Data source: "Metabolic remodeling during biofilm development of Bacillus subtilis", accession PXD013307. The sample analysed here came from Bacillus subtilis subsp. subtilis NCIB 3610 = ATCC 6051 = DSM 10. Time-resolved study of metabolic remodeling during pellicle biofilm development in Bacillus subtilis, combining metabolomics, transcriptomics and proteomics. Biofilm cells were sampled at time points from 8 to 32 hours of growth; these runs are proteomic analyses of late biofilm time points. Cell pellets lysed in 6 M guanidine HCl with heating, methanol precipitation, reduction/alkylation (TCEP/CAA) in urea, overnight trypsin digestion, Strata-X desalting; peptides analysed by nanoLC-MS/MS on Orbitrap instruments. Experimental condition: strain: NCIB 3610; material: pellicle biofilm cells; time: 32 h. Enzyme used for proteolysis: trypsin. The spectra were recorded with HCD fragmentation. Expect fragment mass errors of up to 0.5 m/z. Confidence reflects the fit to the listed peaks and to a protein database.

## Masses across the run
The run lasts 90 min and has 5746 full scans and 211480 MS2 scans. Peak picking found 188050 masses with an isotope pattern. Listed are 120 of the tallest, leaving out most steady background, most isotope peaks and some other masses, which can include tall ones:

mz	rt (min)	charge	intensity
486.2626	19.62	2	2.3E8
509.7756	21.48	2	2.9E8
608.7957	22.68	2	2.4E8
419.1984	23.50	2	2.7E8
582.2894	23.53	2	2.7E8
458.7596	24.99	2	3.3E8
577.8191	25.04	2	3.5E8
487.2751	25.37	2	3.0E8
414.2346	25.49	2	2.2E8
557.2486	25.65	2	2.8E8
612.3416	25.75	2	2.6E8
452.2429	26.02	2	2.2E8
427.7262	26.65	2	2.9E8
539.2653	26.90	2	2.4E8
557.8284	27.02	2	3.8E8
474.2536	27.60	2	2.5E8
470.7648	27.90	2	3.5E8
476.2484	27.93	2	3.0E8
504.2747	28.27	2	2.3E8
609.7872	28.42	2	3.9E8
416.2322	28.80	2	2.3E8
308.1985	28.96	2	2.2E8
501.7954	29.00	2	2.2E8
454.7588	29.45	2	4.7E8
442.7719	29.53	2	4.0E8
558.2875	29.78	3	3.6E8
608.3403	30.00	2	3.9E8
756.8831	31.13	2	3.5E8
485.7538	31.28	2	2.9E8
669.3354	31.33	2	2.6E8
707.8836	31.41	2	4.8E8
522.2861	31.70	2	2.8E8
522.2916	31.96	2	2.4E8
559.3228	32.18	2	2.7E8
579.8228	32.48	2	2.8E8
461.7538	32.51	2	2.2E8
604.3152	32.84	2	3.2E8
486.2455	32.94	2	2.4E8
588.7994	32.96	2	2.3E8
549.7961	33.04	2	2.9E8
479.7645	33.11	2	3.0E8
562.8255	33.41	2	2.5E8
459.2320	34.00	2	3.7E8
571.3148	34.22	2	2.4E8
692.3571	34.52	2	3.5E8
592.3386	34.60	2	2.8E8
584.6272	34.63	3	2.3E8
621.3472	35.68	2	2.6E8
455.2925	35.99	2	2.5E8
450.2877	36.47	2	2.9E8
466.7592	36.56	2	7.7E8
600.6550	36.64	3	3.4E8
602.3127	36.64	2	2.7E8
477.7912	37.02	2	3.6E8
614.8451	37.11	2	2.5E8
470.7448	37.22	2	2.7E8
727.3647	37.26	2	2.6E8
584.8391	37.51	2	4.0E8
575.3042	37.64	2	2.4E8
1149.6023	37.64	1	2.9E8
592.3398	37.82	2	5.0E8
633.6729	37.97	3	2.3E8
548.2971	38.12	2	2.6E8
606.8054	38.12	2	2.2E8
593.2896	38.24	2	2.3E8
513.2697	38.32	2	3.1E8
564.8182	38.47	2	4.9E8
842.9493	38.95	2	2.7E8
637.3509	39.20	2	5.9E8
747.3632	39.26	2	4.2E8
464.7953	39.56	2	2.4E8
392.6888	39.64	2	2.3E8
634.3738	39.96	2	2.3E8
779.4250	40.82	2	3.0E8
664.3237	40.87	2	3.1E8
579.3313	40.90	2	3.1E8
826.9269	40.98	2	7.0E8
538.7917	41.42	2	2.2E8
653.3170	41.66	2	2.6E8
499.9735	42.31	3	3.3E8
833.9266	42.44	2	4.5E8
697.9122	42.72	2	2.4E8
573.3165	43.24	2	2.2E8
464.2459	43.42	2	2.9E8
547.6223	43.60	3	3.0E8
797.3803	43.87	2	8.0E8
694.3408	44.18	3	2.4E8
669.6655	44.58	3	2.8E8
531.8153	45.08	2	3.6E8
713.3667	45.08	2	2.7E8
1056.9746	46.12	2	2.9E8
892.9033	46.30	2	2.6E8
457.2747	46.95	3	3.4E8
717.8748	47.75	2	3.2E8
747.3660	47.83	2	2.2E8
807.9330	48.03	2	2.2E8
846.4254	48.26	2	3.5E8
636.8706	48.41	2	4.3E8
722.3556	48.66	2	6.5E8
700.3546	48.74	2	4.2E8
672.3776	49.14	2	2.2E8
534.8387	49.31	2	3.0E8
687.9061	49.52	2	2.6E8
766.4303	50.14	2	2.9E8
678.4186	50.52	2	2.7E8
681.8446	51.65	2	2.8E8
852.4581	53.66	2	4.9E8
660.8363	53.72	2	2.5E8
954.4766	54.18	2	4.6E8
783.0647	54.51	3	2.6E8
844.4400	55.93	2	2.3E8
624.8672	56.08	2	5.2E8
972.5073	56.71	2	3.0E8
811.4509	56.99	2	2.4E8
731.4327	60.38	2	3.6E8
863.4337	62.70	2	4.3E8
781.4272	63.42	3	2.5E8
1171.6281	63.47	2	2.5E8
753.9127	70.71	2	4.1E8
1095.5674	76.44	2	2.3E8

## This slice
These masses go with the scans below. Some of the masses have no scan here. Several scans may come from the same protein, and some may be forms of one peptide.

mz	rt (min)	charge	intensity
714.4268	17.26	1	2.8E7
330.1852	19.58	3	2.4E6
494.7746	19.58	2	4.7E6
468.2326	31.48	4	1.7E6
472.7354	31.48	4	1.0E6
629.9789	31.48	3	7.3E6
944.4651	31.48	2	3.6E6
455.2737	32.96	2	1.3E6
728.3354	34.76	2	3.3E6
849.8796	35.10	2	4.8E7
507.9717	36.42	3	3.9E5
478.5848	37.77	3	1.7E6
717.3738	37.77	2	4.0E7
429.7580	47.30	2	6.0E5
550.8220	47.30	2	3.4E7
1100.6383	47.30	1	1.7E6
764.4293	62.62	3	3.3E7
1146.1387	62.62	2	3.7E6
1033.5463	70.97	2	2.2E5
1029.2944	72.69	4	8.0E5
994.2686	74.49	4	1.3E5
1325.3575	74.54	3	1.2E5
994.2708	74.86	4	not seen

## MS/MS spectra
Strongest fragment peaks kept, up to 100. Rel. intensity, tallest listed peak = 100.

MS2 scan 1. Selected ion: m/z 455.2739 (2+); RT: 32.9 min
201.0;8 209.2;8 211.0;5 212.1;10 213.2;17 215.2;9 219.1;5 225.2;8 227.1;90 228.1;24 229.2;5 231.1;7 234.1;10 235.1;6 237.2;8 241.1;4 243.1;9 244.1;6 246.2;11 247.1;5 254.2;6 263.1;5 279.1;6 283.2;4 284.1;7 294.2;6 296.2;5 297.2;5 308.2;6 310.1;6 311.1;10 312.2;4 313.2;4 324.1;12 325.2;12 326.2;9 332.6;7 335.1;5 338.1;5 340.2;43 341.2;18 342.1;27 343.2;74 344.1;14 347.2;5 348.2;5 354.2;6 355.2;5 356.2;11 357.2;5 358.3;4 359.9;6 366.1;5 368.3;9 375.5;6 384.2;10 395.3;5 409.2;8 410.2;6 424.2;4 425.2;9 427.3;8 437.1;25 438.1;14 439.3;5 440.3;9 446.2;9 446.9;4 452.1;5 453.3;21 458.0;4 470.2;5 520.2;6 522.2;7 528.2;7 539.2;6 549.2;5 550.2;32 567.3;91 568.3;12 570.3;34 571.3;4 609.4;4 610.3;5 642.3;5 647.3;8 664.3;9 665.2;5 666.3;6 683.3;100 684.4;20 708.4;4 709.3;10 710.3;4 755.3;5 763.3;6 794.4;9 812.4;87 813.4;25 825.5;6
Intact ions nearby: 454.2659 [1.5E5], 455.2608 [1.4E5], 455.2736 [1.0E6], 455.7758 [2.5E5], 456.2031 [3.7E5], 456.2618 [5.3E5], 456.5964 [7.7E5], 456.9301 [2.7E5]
Ion assignments: 246.2 (y(2) +VK), 343.2 (y(3) +P), 570.3 (y(5) +LN), 683.3 (y(6) +L), 812.4 (y(7) +E), 227.1 (b(2) +PE), 340.2 (b(3) +L), 453.3 (b(4) +L), 567.3 (b(5) +N), 664.3 (b(6) +P), 550.2 (b(5)-NH3), 647.3 (b(6)-NH3), 446.2 (precursor-H2O^2+), 568.3 (b(5) M+1), 571.3 (y(5) M+1), 684.4 (y(6) M+1), 813.4 (y(7) M+1)
Assignment: PELLNPVK
Conf.: 99%

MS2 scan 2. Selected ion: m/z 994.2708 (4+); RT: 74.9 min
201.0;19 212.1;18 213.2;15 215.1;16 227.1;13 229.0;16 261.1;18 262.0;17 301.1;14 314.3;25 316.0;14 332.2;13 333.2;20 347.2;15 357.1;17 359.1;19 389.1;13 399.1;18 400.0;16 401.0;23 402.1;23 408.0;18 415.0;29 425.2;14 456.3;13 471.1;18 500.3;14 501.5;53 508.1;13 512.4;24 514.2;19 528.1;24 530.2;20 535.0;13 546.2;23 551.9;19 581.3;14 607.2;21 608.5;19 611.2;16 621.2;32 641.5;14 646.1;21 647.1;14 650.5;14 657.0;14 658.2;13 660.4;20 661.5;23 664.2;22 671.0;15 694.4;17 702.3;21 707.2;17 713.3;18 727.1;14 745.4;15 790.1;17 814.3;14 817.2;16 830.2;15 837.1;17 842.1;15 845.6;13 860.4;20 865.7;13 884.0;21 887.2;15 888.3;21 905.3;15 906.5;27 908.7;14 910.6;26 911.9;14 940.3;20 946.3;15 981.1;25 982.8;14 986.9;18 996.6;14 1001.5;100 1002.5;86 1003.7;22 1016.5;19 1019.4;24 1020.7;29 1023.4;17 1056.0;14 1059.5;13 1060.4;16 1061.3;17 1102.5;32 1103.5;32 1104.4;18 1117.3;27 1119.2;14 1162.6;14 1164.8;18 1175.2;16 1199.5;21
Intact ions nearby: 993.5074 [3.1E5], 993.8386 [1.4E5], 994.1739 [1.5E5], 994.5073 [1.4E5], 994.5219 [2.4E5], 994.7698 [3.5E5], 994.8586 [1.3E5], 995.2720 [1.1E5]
Ion assignments: 402.1 (y(3) +LNR), 530.2 (y(4) +Q), 702.3 (y(6) +TA), 1001.5 (y(9) +PSD), 501.5 (y(9)^2+), 1102.5 (y(10) +T), 201.0 (b(2) +VT), 508.1 (b(5) +GHL), 621.2 (b(6) +L), 906.5 (b(9) +GVE), 1019.4 (b(10) +I)
Assignment: VTGHLLGVEIPNPSM[Oxidation]ISEEVIIVAEDLTPSDTAQLNR
Conf.: 90%

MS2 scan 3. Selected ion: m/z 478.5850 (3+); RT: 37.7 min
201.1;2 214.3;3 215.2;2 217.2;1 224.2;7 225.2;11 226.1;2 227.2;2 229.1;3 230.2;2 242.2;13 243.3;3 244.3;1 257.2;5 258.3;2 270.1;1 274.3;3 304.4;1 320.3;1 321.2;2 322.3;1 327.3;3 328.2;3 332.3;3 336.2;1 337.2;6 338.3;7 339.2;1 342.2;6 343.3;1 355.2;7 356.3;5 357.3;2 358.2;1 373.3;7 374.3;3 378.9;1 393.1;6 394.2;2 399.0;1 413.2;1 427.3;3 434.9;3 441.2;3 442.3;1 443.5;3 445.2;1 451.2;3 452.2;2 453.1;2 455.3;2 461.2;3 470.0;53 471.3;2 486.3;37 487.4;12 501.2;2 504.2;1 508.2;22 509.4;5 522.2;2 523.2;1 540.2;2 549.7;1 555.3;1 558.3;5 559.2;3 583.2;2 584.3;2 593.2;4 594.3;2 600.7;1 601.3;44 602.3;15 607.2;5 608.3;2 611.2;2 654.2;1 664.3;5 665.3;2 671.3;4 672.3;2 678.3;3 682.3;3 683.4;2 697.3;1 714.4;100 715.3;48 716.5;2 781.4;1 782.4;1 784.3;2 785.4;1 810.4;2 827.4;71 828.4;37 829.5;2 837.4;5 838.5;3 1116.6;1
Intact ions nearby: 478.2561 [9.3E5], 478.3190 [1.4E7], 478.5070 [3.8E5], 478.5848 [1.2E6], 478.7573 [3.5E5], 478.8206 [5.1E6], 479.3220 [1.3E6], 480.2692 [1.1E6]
Ion assignments: 338.3 (y(2) +YR), 451.2 (y(3) +L), 508.2 (y(4) +G), 607.2 (y(5) +V), 678.3 (y(6) +A), 461.2 (y(9)^2+ +GGE), 827.4 (b(9)), 242.2 (a(3)), 509.4 (y(4) M+1), 608.3 (y(5) M+1), 828.4 (b(9) M+1)
Assignment: GVLENGGEAVGLYR
Conf.: 99%

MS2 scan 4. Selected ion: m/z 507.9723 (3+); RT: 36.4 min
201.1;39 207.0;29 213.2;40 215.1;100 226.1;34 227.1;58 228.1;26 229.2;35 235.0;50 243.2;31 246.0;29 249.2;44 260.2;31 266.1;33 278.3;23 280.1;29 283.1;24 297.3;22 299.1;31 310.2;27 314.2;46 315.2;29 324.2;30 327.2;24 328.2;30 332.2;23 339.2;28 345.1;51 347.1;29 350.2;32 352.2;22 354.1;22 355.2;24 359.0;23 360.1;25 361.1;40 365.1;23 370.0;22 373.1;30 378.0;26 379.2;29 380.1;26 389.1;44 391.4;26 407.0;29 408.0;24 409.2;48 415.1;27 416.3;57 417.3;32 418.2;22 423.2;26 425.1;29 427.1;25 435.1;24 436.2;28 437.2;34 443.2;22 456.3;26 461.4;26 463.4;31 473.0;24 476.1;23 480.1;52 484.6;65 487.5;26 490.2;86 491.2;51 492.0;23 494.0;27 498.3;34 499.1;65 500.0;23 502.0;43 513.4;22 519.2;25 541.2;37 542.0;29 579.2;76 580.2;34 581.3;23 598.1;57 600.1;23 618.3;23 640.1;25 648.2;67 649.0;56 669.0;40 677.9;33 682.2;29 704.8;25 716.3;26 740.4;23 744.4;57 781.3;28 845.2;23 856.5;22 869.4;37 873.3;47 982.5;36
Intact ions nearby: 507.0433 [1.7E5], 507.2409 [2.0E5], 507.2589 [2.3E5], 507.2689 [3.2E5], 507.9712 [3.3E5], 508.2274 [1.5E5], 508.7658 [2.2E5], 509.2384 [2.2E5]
Ion assignments: 598.1 (y(5)), 669.0 (y(6) +A), 740.4 (y(7) +A), 869.4 (y(8) +E), 435.1 (y(8)^2+), 982.5 (y(9) +I), 541.2 (y(10)^2+ +V), 648.2 (y(12)^2+ +TL), 704.8 (y(13)^2+ +I), 227.1 (b(2) +LI), 328.2 (b(3) +T), 423.2 (b(4)-H2O), 502.0 (precursor-H2O^3+)
Assignment: LITLVIEAAHKEGK
Conf.: 99%

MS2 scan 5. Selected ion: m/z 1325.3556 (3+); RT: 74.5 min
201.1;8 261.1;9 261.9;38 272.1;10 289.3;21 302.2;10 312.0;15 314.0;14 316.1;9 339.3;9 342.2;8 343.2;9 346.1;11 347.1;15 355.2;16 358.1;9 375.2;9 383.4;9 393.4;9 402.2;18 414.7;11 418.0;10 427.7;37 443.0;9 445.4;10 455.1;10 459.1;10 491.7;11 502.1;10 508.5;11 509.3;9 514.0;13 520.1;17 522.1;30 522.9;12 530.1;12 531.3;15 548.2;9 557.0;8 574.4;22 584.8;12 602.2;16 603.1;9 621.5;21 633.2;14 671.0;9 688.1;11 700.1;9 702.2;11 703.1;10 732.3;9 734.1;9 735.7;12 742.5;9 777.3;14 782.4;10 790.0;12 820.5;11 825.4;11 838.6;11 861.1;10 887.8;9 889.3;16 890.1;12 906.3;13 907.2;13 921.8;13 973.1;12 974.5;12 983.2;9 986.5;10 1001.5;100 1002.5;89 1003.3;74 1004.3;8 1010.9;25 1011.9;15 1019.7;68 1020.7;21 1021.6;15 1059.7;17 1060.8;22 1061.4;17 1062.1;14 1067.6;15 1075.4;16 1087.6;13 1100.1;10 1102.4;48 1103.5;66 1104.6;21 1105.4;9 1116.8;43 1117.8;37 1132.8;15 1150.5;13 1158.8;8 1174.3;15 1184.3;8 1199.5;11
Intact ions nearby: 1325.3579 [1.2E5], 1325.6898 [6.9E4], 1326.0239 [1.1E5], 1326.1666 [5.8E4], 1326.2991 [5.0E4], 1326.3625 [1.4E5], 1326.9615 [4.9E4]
Same neutral mass as scan 2, in a different charge state and at about the same time. Shared peaks include that scan's b(2), b(5), b(6), b(10), y(3), y(9) and y(10).
Ion assignments: 289.3 (y(2) +NR), 402.2 (y(3) +L), 1001.5 (y(9)), 1102.4 (y(10) +T), 201.1 (b(2) +VT), 508.5 (b(5) +GHL), 621.5 (b(6) +L), 1019.7 (b(10)), 1010.9 (b(19)^2+), 1116.8 (b(21)^2+ or b(11)), 1020.7 (b(10) M+1)
Assignment: VTGHLLGVEIPNPSM[Oxidation]ISEEVIIVAEDLTPSDTAQLNR
Conf.: 90%

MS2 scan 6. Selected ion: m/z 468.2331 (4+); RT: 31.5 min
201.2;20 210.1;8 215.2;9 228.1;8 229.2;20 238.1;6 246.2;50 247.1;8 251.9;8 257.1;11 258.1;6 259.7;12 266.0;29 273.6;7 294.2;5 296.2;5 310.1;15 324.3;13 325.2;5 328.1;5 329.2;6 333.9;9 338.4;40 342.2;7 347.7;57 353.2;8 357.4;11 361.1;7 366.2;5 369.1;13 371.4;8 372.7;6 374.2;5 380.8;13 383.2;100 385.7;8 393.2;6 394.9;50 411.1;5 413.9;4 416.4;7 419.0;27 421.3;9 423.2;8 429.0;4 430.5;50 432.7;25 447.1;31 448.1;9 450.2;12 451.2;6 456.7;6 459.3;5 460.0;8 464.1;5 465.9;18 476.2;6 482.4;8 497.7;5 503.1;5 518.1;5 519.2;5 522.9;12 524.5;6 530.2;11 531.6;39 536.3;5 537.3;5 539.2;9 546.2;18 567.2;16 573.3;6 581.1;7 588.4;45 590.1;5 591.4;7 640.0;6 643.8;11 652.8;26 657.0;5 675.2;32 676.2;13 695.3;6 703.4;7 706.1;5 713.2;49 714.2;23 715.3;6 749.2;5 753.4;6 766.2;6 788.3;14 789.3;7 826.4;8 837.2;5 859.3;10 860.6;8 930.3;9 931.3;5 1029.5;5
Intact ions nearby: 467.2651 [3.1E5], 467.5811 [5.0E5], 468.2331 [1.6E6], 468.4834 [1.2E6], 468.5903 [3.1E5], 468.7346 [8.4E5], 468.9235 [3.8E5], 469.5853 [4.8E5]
Ion assignments: -
Assignment: unassigned

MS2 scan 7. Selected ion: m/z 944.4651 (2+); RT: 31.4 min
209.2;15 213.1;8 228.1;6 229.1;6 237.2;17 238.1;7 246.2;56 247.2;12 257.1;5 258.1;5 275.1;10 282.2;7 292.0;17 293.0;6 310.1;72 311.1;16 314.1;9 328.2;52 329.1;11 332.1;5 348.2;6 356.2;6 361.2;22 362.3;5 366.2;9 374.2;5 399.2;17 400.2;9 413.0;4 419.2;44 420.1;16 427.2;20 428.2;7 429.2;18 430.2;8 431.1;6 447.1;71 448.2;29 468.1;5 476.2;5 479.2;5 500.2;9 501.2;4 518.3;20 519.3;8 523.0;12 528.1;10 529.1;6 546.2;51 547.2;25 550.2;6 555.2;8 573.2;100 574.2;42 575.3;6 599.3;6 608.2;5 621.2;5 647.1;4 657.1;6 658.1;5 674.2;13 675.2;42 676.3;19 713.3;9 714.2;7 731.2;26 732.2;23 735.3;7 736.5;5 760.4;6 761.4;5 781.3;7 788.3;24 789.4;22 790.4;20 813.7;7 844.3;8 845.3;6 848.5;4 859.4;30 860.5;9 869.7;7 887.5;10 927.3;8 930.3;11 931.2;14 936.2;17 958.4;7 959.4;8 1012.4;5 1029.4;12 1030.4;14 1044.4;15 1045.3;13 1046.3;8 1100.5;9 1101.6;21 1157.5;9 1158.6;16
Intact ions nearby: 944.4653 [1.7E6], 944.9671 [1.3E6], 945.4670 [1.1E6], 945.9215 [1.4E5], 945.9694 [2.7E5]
Ion assignments: 246.2 (y(2) +VK), 361.2 (y(3) +D), 476.2 (y(4) +D), 573.2 (y(5) +P), 674.2 (y(6) +T), 731.2 (y(7) +G), 844.3 (y(8) +I), 958.4 (y(9) +N), 1029.4 (y(10) +A), 1100.5 (y(11) +A), 310.1 (b(3) +DGH), 447.1 (b(4) +H), 546.2 (b(5) +V), 675.2 (b(6) +E), 788.3 (b(7) +L), 859.4 (b(8) +A), 930.3 (b(9) +A), 1044.4 (b(10) +N), 1157.5 (b(11) +I), 228.1 (y(2)-H2O), 713.3 (y(7)-H2O), 1012.4 (y(10)-NH3), 292.0 (b(3)-H2O), 429.2 (b(4)-H2O), 528.1 (b(5)-H2O), 282.2 (a(3)), 419.2 (a(4)), 518.3 (a(5)), 760.4 (a(7)), 362.3 (y(3) M+1), 448.2 (b(4) M+1), 547.2 (b(5) M+1), 574.2 (y(5) M+1), 676.3 (b(6) M+1), 860.5 (b(8) M+1)
Assignment: DGHHVELAANIGTPDDVK
Conf.: 99%

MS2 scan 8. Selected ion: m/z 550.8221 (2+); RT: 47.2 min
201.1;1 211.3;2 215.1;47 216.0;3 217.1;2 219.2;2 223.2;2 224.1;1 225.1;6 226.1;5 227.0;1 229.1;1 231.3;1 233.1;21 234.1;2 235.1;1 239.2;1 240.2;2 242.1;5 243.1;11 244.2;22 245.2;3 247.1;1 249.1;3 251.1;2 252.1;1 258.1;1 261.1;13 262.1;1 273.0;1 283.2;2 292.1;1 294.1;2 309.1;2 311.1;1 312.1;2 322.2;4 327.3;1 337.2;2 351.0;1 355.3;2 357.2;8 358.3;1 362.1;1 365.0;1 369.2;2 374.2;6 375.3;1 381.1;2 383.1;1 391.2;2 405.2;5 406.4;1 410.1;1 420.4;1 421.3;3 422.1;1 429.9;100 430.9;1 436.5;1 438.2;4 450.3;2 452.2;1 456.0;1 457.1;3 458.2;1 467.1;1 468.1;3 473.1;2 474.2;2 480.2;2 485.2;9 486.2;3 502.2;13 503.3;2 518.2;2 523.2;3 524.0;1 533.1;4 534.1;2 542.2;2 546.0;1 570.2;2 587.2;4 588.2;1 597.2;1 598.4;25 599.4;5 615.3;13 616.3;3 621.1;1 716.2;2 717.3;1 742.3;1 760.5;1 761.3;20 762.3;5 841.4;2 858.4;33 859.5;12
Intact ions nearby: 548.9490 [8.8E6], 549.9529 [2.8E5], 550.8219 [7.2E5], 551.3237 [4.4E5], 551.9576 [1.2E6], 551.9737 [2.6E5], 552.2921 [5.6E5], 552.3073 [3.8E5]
Ion assignments: 244.2 (y(2) +PK), 357.2 (y(3) +L), 598.4 (y(5) +LQ), 761.3 (y(6) +Y), 858.4 (y(7) +P), 429.9 (y(7)^2+), 243.1 (b(2) +EL), 616.3 (b(5) +PYL), 468.1 (y(4)-NH3), 841.4 (y(7)-NH3), 225.1 (b(2)-H2O), 322.2 (b(3)-H2O), 215.1 (a(2)), 485.2 (y(4) or b(4)-H2O), 358.3 (y(3) M+1), 599.4 (y(5) M+1), 762.3 (y(6) M+1), 859.5 (y(7) M+1)
Assignment: ELPYLQLPK
Conf.: 99%

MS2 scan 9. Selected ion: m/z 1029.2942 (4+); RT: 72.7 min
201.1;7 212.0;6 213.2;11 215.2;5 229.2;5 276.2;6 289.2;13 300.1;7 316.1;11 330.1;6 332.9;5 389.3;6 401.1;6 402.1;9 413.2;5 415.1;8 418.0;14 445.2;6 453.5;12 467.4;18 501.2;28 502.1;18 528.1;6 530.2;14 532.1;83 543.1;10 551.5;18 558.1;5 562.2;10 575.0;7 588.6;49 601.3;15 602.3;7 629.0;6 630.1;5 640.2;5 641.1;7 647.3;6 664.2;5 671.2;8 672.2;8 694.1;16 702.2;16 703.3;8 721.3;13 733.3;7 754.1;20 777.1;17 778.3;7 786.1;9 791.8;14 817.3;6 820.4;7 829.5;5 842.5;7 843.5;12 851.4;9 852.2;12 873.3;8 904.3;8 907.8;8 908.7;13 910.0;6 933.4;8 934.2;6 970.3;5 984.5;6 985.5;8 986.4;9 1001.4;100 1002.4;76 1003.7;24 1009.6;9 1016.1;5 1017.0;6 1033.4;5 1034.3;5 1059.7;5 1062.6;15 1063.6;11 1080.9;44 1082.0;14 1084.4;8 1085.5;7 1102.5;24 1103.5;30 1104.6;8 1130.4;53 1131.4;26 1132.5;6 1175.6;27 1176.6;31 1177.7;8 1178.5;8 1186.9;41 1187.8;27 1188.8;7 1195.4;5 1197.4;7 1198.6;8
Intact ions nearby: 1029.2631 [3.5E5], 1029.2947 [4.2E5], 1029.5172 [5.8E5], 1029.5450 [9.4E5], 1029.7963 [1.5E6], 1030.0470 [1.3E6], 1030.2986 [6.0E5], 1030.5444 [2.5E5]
Compared with scan 2, this peptide measures about 140.09 Da heavier. The peaks in common include scan 2's y(3), y(4), y(6), y(9), y(9)^2+ and y(10).
Ion assignments: 289.2 (y(2) +NR), 402.1 (y(3) +L), 530.2 (y(4) +Q), 601.3 (y(5) +A), 702.2 (y(6) +T), 817.3 (y(7) +D), 1001.4 (y(9) +PS), 501.2 (y(9)^2+), 1102.5 (y(10) +T), 933.4 (b(9)), 467.4 (b(9)^2+), 1062.6 (b(10) +E), 532.1 (b(10)^2+), 1175.6 (b(11) +I), 588.6 (b(11)^2+), 694.1 (b(13)^2+ +PN), 786.1 (b(15)^2+ +PS), 851.4 (b(16)^2+ +M), 1016.1 (b(19)^2+ +ISE), 1080.9 (b(20)^2+ +E), 1130.4 (b(21)^2+ +V), 1186.9 (b(22)^2+ +I), 1084.4 (y(10)-H2O), 647.3 (b(6)-NH3), 602.3 (y(5) M+1), 703.3 (y(6) M+1), 1002.4 (y(9) M+1), 1063.6 (b(10) M+1)
Assignment: RVTGHLLGVEIPNPSMISEEVIIVAEDLTPSDTAQLNR
Conf.: 99%

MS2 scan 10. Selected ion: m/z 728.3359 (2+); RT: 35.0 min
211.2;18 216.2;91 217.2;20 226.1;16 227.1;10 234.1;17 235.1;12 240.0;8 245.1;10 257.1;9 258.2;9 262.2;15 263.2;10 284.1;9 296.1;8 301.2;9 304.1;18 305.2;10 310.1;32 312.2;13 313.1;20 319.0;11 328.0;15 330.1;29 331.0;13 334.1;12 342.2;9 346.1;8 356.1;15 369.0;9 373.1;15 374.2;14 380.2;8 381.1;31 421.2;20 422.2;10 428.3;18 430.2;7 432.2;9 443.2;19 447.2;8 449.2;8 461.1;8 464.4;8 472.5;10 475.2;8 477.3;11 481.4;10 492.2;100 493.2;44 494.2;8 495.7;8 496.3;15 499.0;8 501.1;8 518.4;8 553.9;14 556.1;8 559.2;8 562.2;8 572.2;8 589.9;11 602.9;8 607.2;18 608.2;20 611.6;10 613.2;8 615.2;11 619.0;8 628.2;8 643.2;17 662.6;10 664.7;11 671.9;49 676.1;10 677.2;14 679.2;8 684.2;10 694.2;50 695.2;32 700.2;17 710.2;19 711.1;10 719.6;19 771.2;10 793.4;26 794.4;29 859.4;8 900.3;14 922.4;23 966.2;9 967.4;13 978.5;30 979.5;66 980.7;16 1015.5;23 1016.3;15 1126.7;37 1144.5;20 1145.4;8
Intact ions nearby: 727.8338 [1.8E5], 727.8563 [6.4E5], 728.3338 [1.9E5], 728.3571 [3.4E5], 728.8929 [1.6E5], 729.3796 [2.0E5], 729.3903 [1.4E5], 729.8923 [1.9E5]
Ion assignments: 310.1 (y(2) +YK), 381.1 (y(3) +A), 496.3 (y(4) +D), 643.2 (y(5) +F), 771.2 (y(6) +Q), 900.3 (y(7) +E), 1015.5 (y(8) +D), 1144.5 (y(9) +E), 671.9 (y(11)^2+ +PT), 211.2 (b(2) +LP), 312.2 (b(3) +T), 556.1 (b(5) +ED), 284.1 (a(3)), 1016.3 (y(8) M+1), 1145.4 (y(9) M+1)
Assignment: LPTEDEQFDAYK
Conf.: 99%

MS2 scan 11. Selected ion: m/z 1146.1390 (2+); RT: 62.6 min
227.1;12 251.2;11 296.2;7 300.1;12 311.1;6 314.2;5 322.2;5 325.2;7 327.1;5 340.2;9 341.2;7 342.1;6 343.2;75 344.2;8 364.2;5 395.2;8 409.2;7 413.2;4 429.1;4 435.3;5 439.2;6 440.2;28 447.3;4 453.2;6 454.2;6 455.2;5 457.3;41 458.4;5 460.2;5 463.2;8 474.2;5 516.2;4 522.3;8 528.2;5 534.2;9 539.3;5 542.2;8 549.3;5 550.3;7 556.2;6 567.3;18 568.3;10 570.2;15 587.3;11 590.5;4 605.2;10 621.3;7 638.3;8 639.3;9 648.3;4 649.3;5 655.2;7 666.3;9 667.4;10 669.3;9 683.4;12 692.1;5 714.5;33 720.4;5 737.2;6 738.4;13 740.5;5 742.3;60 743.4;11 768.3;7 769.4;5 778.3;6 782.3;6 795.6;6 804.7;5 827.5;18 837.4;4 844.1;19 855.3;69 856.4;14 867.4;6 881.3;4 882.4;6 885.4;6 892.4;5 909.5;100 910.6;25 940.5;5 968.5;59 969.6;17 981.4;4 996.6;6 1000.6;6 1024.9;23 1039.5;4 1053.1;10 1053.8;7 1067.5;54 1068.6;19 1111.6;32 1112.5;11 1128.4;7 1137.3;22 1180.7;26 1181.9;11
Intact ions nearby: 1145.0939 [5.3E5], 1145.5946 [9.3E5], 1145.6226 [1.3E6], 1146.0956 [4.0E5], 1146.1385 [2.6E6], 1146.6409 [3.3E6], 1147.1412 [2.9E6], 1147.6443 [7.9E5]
Relative to scan 1, this peptide measures about 1381.73 Da heavier. Shared peaks include that scan's y(3), y(5) and y(6).
Ion assignments: 343.2 (y(3) +PVK), 457.3 (y(4) +N), 570.2 (y(5) +L), 683.4 (y(6) +L), 909.5 (y(8) +PE), 1111.6 (y(10) +SD), 556.2 (y(10)^2+), 844.1 (y(15)^2+), 1053.1 (y(19)^2+), 300.1 (b(3) +ADI), 447.3 (b(4) +F), 534.2 (b(5) +S), 605.2 (b(6) +A), 742.3 (b(7) +H), 855.3 (b(8) +L), 968.5 (b(9) +L), 1067.5 (b(10) +V), 1180.7 (b(11) +L), 325.2 (y(3)-H2O), 440.2 (y(4)-NH3), 429.1 (b(4)-H2O), 516.2 (b(5)-H2O), 587.3 (b(6)-H2O), 837.4 (b(8)-H2O), 940.5 (a(9)), 1137.3 (precursor-H2O^2+), 458.4 (y(4) M+1), 743.4 (b(7) M+1), 856.4 (b(8) M+1), 910.6 (y(8) M+1), 969.6 (b(9) M+1), 1068.6 (b(10) M+1), 1112.5 (y(10) M+1)
Assignment: ADIFSAHLLVLSDPELLNPVK
Conf.: 99%

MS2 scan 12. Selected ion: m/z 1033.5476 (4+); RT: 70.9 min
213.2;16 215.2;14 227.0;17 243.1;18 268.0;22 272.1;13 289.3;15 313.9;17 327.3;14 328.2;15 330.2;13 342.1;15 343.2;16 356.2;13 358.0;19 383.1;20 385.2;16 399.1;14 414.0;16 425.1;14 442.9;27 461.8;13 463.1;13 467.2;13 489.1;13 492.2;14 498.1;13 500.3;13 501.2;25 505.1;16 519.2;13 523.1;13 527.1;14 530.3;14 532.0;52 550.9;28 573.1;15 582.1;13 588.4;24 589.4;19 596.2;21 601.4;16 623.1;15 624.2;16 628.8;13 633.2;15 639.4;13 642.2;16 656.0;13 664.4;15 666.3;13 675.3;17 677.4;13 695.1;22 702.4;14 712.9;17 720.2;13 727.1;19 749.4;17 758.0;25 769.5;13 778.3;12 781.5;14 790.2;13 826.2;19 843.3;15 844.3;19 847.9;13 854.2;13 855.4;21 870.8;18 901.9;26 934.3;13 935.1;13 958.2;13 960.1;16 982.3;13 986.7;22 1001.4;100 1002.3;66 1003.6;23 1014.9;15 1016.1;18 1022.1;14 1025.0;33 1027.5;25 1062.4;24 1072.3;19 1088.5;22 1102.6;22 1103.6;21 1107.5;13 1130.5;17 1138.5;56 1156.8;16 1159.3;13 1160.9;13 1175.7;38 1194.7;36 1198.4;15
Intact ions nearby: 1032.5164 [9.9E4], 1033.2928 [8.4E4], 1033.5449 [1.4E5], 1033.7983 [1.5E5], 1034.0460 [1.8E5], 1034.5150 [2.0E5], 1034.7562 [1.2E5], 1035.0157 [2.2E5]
Ion assignments: 289.3 (y(2) +NR), 530.3 (y(4) +QL), 601.4 (y(5) +A), 702.4 (y(6) +T), 1001.4 (y(9) +PSD), 1102.6 (y(10) +T), 414.0 (b(4)), 664.4 (b(6) +HL), 532.0 (b(10)^2+), 1175.7 (b(11) +I), 1088.5 (b(20)^2+), 1138.5 (b(21)^2+ +V), 1194.7 (b(22)^2+ +I), 1002.3 (y(9) M+1)
Assignment: RVTGHLLGVEIPNPSM[Oxidation]ISEEVIIVAEDLTPSDTAQLNR with an M+1 precursor
Conf.: 95%

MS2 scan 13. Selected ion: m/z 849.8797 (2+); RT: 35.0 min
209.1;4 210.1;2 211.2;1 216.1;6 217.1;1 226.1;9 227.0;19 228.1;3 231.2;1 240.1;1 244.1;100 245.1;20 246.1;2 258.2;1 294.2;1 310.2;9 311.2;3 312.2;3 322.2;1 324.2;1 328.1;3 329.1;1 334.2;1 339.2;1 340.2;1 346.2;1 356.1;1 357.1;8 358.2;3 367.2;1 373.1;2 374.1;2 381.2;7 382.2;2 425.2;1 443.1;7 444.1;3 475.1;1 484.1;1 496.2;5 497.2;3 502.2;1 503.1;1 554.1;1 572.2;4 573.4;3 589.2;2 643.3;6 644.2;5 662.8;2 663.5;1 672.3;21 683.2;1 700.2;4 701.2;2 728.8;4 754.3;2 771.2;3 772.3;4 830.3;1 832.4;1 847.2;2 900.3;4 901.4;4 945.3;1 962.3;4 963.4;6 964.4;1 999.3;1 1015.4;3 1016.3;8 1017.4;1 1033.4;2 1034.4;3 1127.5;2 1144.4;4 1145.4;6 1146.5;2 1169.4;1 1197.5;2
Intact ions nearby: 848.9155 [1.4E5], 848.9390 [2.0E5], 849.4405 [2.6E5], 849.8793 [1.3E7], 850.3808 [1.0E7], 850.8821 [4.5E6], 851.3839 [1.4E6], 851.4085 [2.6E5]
Against scan 10, the neutral mass is about 243.09 Da heavier. Shared peaks include scan 10's y(2), y(3), y(4), y(5), y(6), y(8) and y(9).
Ion assignments: 310.2 (y(2) +YK), 381.2 (y(3) +A), 496.2 (y(4) +D), 643.3 (y(5) +F), 771.2 (y(6) +Q), 1015.4 (y(8) +DE), 1144.4 (y(9) +E), 244.1 (b(2) +DQ), 357.1 (b(3) +L), 226.1 (b(2)-H2O), 227.0 (b(2)-NH3), 216.1 (a(2)), 382.2 (y(3) M+1)
Assignment: DQLPTEDEQFDAYK
Conf.: 99%

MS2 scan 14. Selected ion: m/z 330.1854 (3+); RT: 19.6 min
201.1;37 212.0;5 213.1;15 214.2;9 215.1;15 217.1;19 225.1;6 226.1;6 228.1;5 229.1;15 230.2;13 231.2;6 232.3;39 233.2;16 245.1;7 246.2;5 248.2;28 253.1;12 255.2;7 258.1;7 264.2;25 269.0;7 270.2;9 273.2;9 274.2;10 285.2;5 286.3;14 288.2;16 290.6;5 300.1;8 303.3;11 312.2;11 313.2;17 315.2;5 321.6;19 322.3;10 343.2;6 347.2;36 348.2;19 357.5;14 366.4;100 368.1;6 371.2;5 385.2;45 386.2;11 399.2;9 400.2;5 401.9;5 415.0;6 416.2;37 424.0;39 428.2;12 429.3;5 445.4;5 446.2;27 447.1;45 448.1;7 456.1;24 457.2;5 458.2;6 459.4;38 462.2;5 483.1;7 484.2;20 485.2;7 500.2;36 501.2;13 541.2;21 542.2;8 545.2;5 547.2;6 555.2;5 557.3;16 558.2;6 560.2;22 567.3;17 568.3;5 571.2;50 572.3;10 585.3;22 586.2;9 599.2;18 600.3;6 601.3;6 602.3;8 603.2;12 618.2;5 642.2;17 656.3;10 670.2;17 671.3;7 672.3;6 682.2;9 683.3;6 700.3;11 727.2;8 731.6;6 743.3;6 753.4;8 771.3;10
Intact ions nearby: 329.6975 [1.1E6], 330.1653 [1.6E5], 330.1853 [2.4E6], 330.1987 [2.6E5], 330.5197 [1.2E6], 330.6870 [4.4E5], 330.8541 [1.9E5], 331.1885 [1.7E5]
Ion assignments: 248.2 (y(2) +TK), 347.2 (y(3) +V), 462.2 (y(4) +D), 731.6 (y(6) +IR), 366.4 (y(6)^2+), 424.0 (y(7)^2+ +D), 459.4 (y(8)^2+ +A), 258.1 (b(3) +AAD), 264.2 (b(5)^2+ +IR), 642.2 (b(6) +D), 321.6 (b(6)^2+)
Assignment: AADIRDVTK
Conf.: 98%

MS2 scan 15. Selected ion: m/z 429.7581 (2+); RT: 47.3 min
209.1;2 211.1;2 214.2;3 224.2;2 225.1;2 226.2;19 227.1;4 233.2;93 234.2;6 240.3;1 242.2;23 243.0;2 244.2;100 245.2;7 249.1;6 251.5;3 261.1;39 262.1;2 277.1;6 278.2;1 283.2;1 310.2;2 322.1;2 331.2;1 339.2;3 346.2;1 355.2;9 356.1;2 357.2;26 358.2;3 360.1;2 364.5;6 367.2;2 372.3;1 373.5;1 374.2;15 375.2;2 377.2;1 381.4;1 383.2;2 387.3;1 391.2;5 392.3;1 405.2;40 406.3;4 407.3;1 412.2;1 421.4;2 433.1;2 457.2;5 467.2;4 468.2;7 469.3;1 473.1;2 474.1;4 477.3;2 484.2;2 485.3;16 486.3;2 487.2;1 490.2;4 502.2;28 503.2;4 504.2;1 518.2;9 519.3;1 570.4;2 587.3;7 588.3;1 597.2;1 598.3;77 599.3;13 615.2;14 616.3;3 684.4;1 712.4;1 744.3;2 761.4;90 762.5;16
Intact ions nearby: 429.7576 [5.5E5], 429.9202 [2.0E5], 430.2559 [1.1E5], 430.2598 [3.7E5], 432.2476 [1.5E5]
Against scan 8, this peptide measures about 242.13 Da lighter. The two peak together, so the shorter may have broken off the longer in the ion source. Recurring here: scan 8's y(2), y(3), y(5) and y(6). Shifted by that mass: that scan's b(5) to 374.2 (b(3) here).
Ion assignments: 244.2 (y(2) +PK), 357.2 (y(3) +L), 485.3 (y(4) +Q), 598.3 (y(5) +L), 761.4 (y(6) +Y), 261.1 (b(2) +PY), 374.2 (b(3) +L), 502.2 (b(4) +Q), 615.2 (b(5) +L), 226.2 (y(2)-H2O), 339.2 (y(3)-H2O), 468.2 (y(4)-NH3), 484.2 (b(4)-H2O), 233.2 (a(2)), 587.3 (a(5)), 358.2 (y(3) M+1), 375.2 (b(3) M+1), 469.3 (y(4)-NH3 M+1), 486.3 (y(4) M+1), 503.2 (b(4) M+1), 599.3 (y(5) M+1), 616.3 (b(5) M+1), 762.5 (y(6) M+1)
Assignment: PYLQLPK
Conf.: 99%

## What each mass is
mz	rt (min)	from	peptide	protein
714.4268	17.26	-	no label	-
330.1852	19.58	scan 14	AADIRDVTK	ptsI
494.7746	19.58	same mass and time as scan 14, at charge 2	AADIRDVTK	ptsI
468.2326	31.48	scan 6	no label	-
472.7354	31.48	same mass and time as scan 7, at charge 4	DGHHVELAANIGTPDDVK	ptsI
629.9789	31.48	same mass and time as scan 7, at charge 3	DGHHVELAANIGTPDDVK	ptsI
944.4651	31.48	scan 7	DGHHVELAANIGTPDDVK	ptsI
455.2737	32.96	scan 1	PELLNPVK	ptsI
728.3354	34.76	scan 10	LPTEDEQFDAYK	ptsI
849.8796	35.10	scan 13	DQLPTEDEQFDAYK	ptsI
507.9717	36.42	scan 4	LITLVIEAAHKEGK	ptsI
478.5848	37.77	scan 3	GVLENGGEAVGLYR	ptsI
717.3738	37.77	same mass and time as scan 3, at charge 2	GVLENGGEAVGLYR	ptsI
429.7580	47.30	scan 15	PYLQLPK	ptsI
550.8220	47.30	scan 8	ELPYLQLPK	ptsI
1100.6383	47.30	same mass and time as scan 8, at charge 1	ELPYLQLPK	ptsI
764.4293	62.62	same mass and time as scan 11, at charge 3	ADIFSAHLLVLSDPELLNPVK	ptsI
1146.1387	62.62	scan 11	ADIFSAHLLVLSDPELLNPVK	ptsI
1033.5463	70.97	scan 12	RVTGHLLGVEIPNPSM[Oxidation]ISEEVIIVAEDLTPSDTAQLNR with an M+1 precursor	ptsI
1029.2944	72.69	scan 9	RVTGHLLGVEIPNPSMISEEVIIVAEDLTPSDTAQLNR	ptsI
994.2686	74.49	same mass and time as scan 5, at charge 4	VTGHLLGVEIPNPSM[Oxidation]ISEEVIIVAEDLTPSDTAQLNR	ptsI
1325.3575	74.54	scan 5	VTGHLLGVEIPNPSM[Oxidation]ISEEVIIVAEDLTPSDTAQLNR	ptsI
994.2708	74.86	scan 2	VTGHLLGVEIPNPSM[Oxidation]ISEEVIIVAEDLTPSDTAQLNR	ptsI

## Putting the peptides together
- Scans 1, 2, 3, 4, 5, 7, 8, 9, 10, 11, 12, 13, 14 and 15: 12 peptides of Phosphoenolpyruvate-protein phosphotransferase (ptsI, P08838). These scans cover residues 70-90, 127-173, 265-296, 305-318, 341-349 and 484-497 of its 570 residues.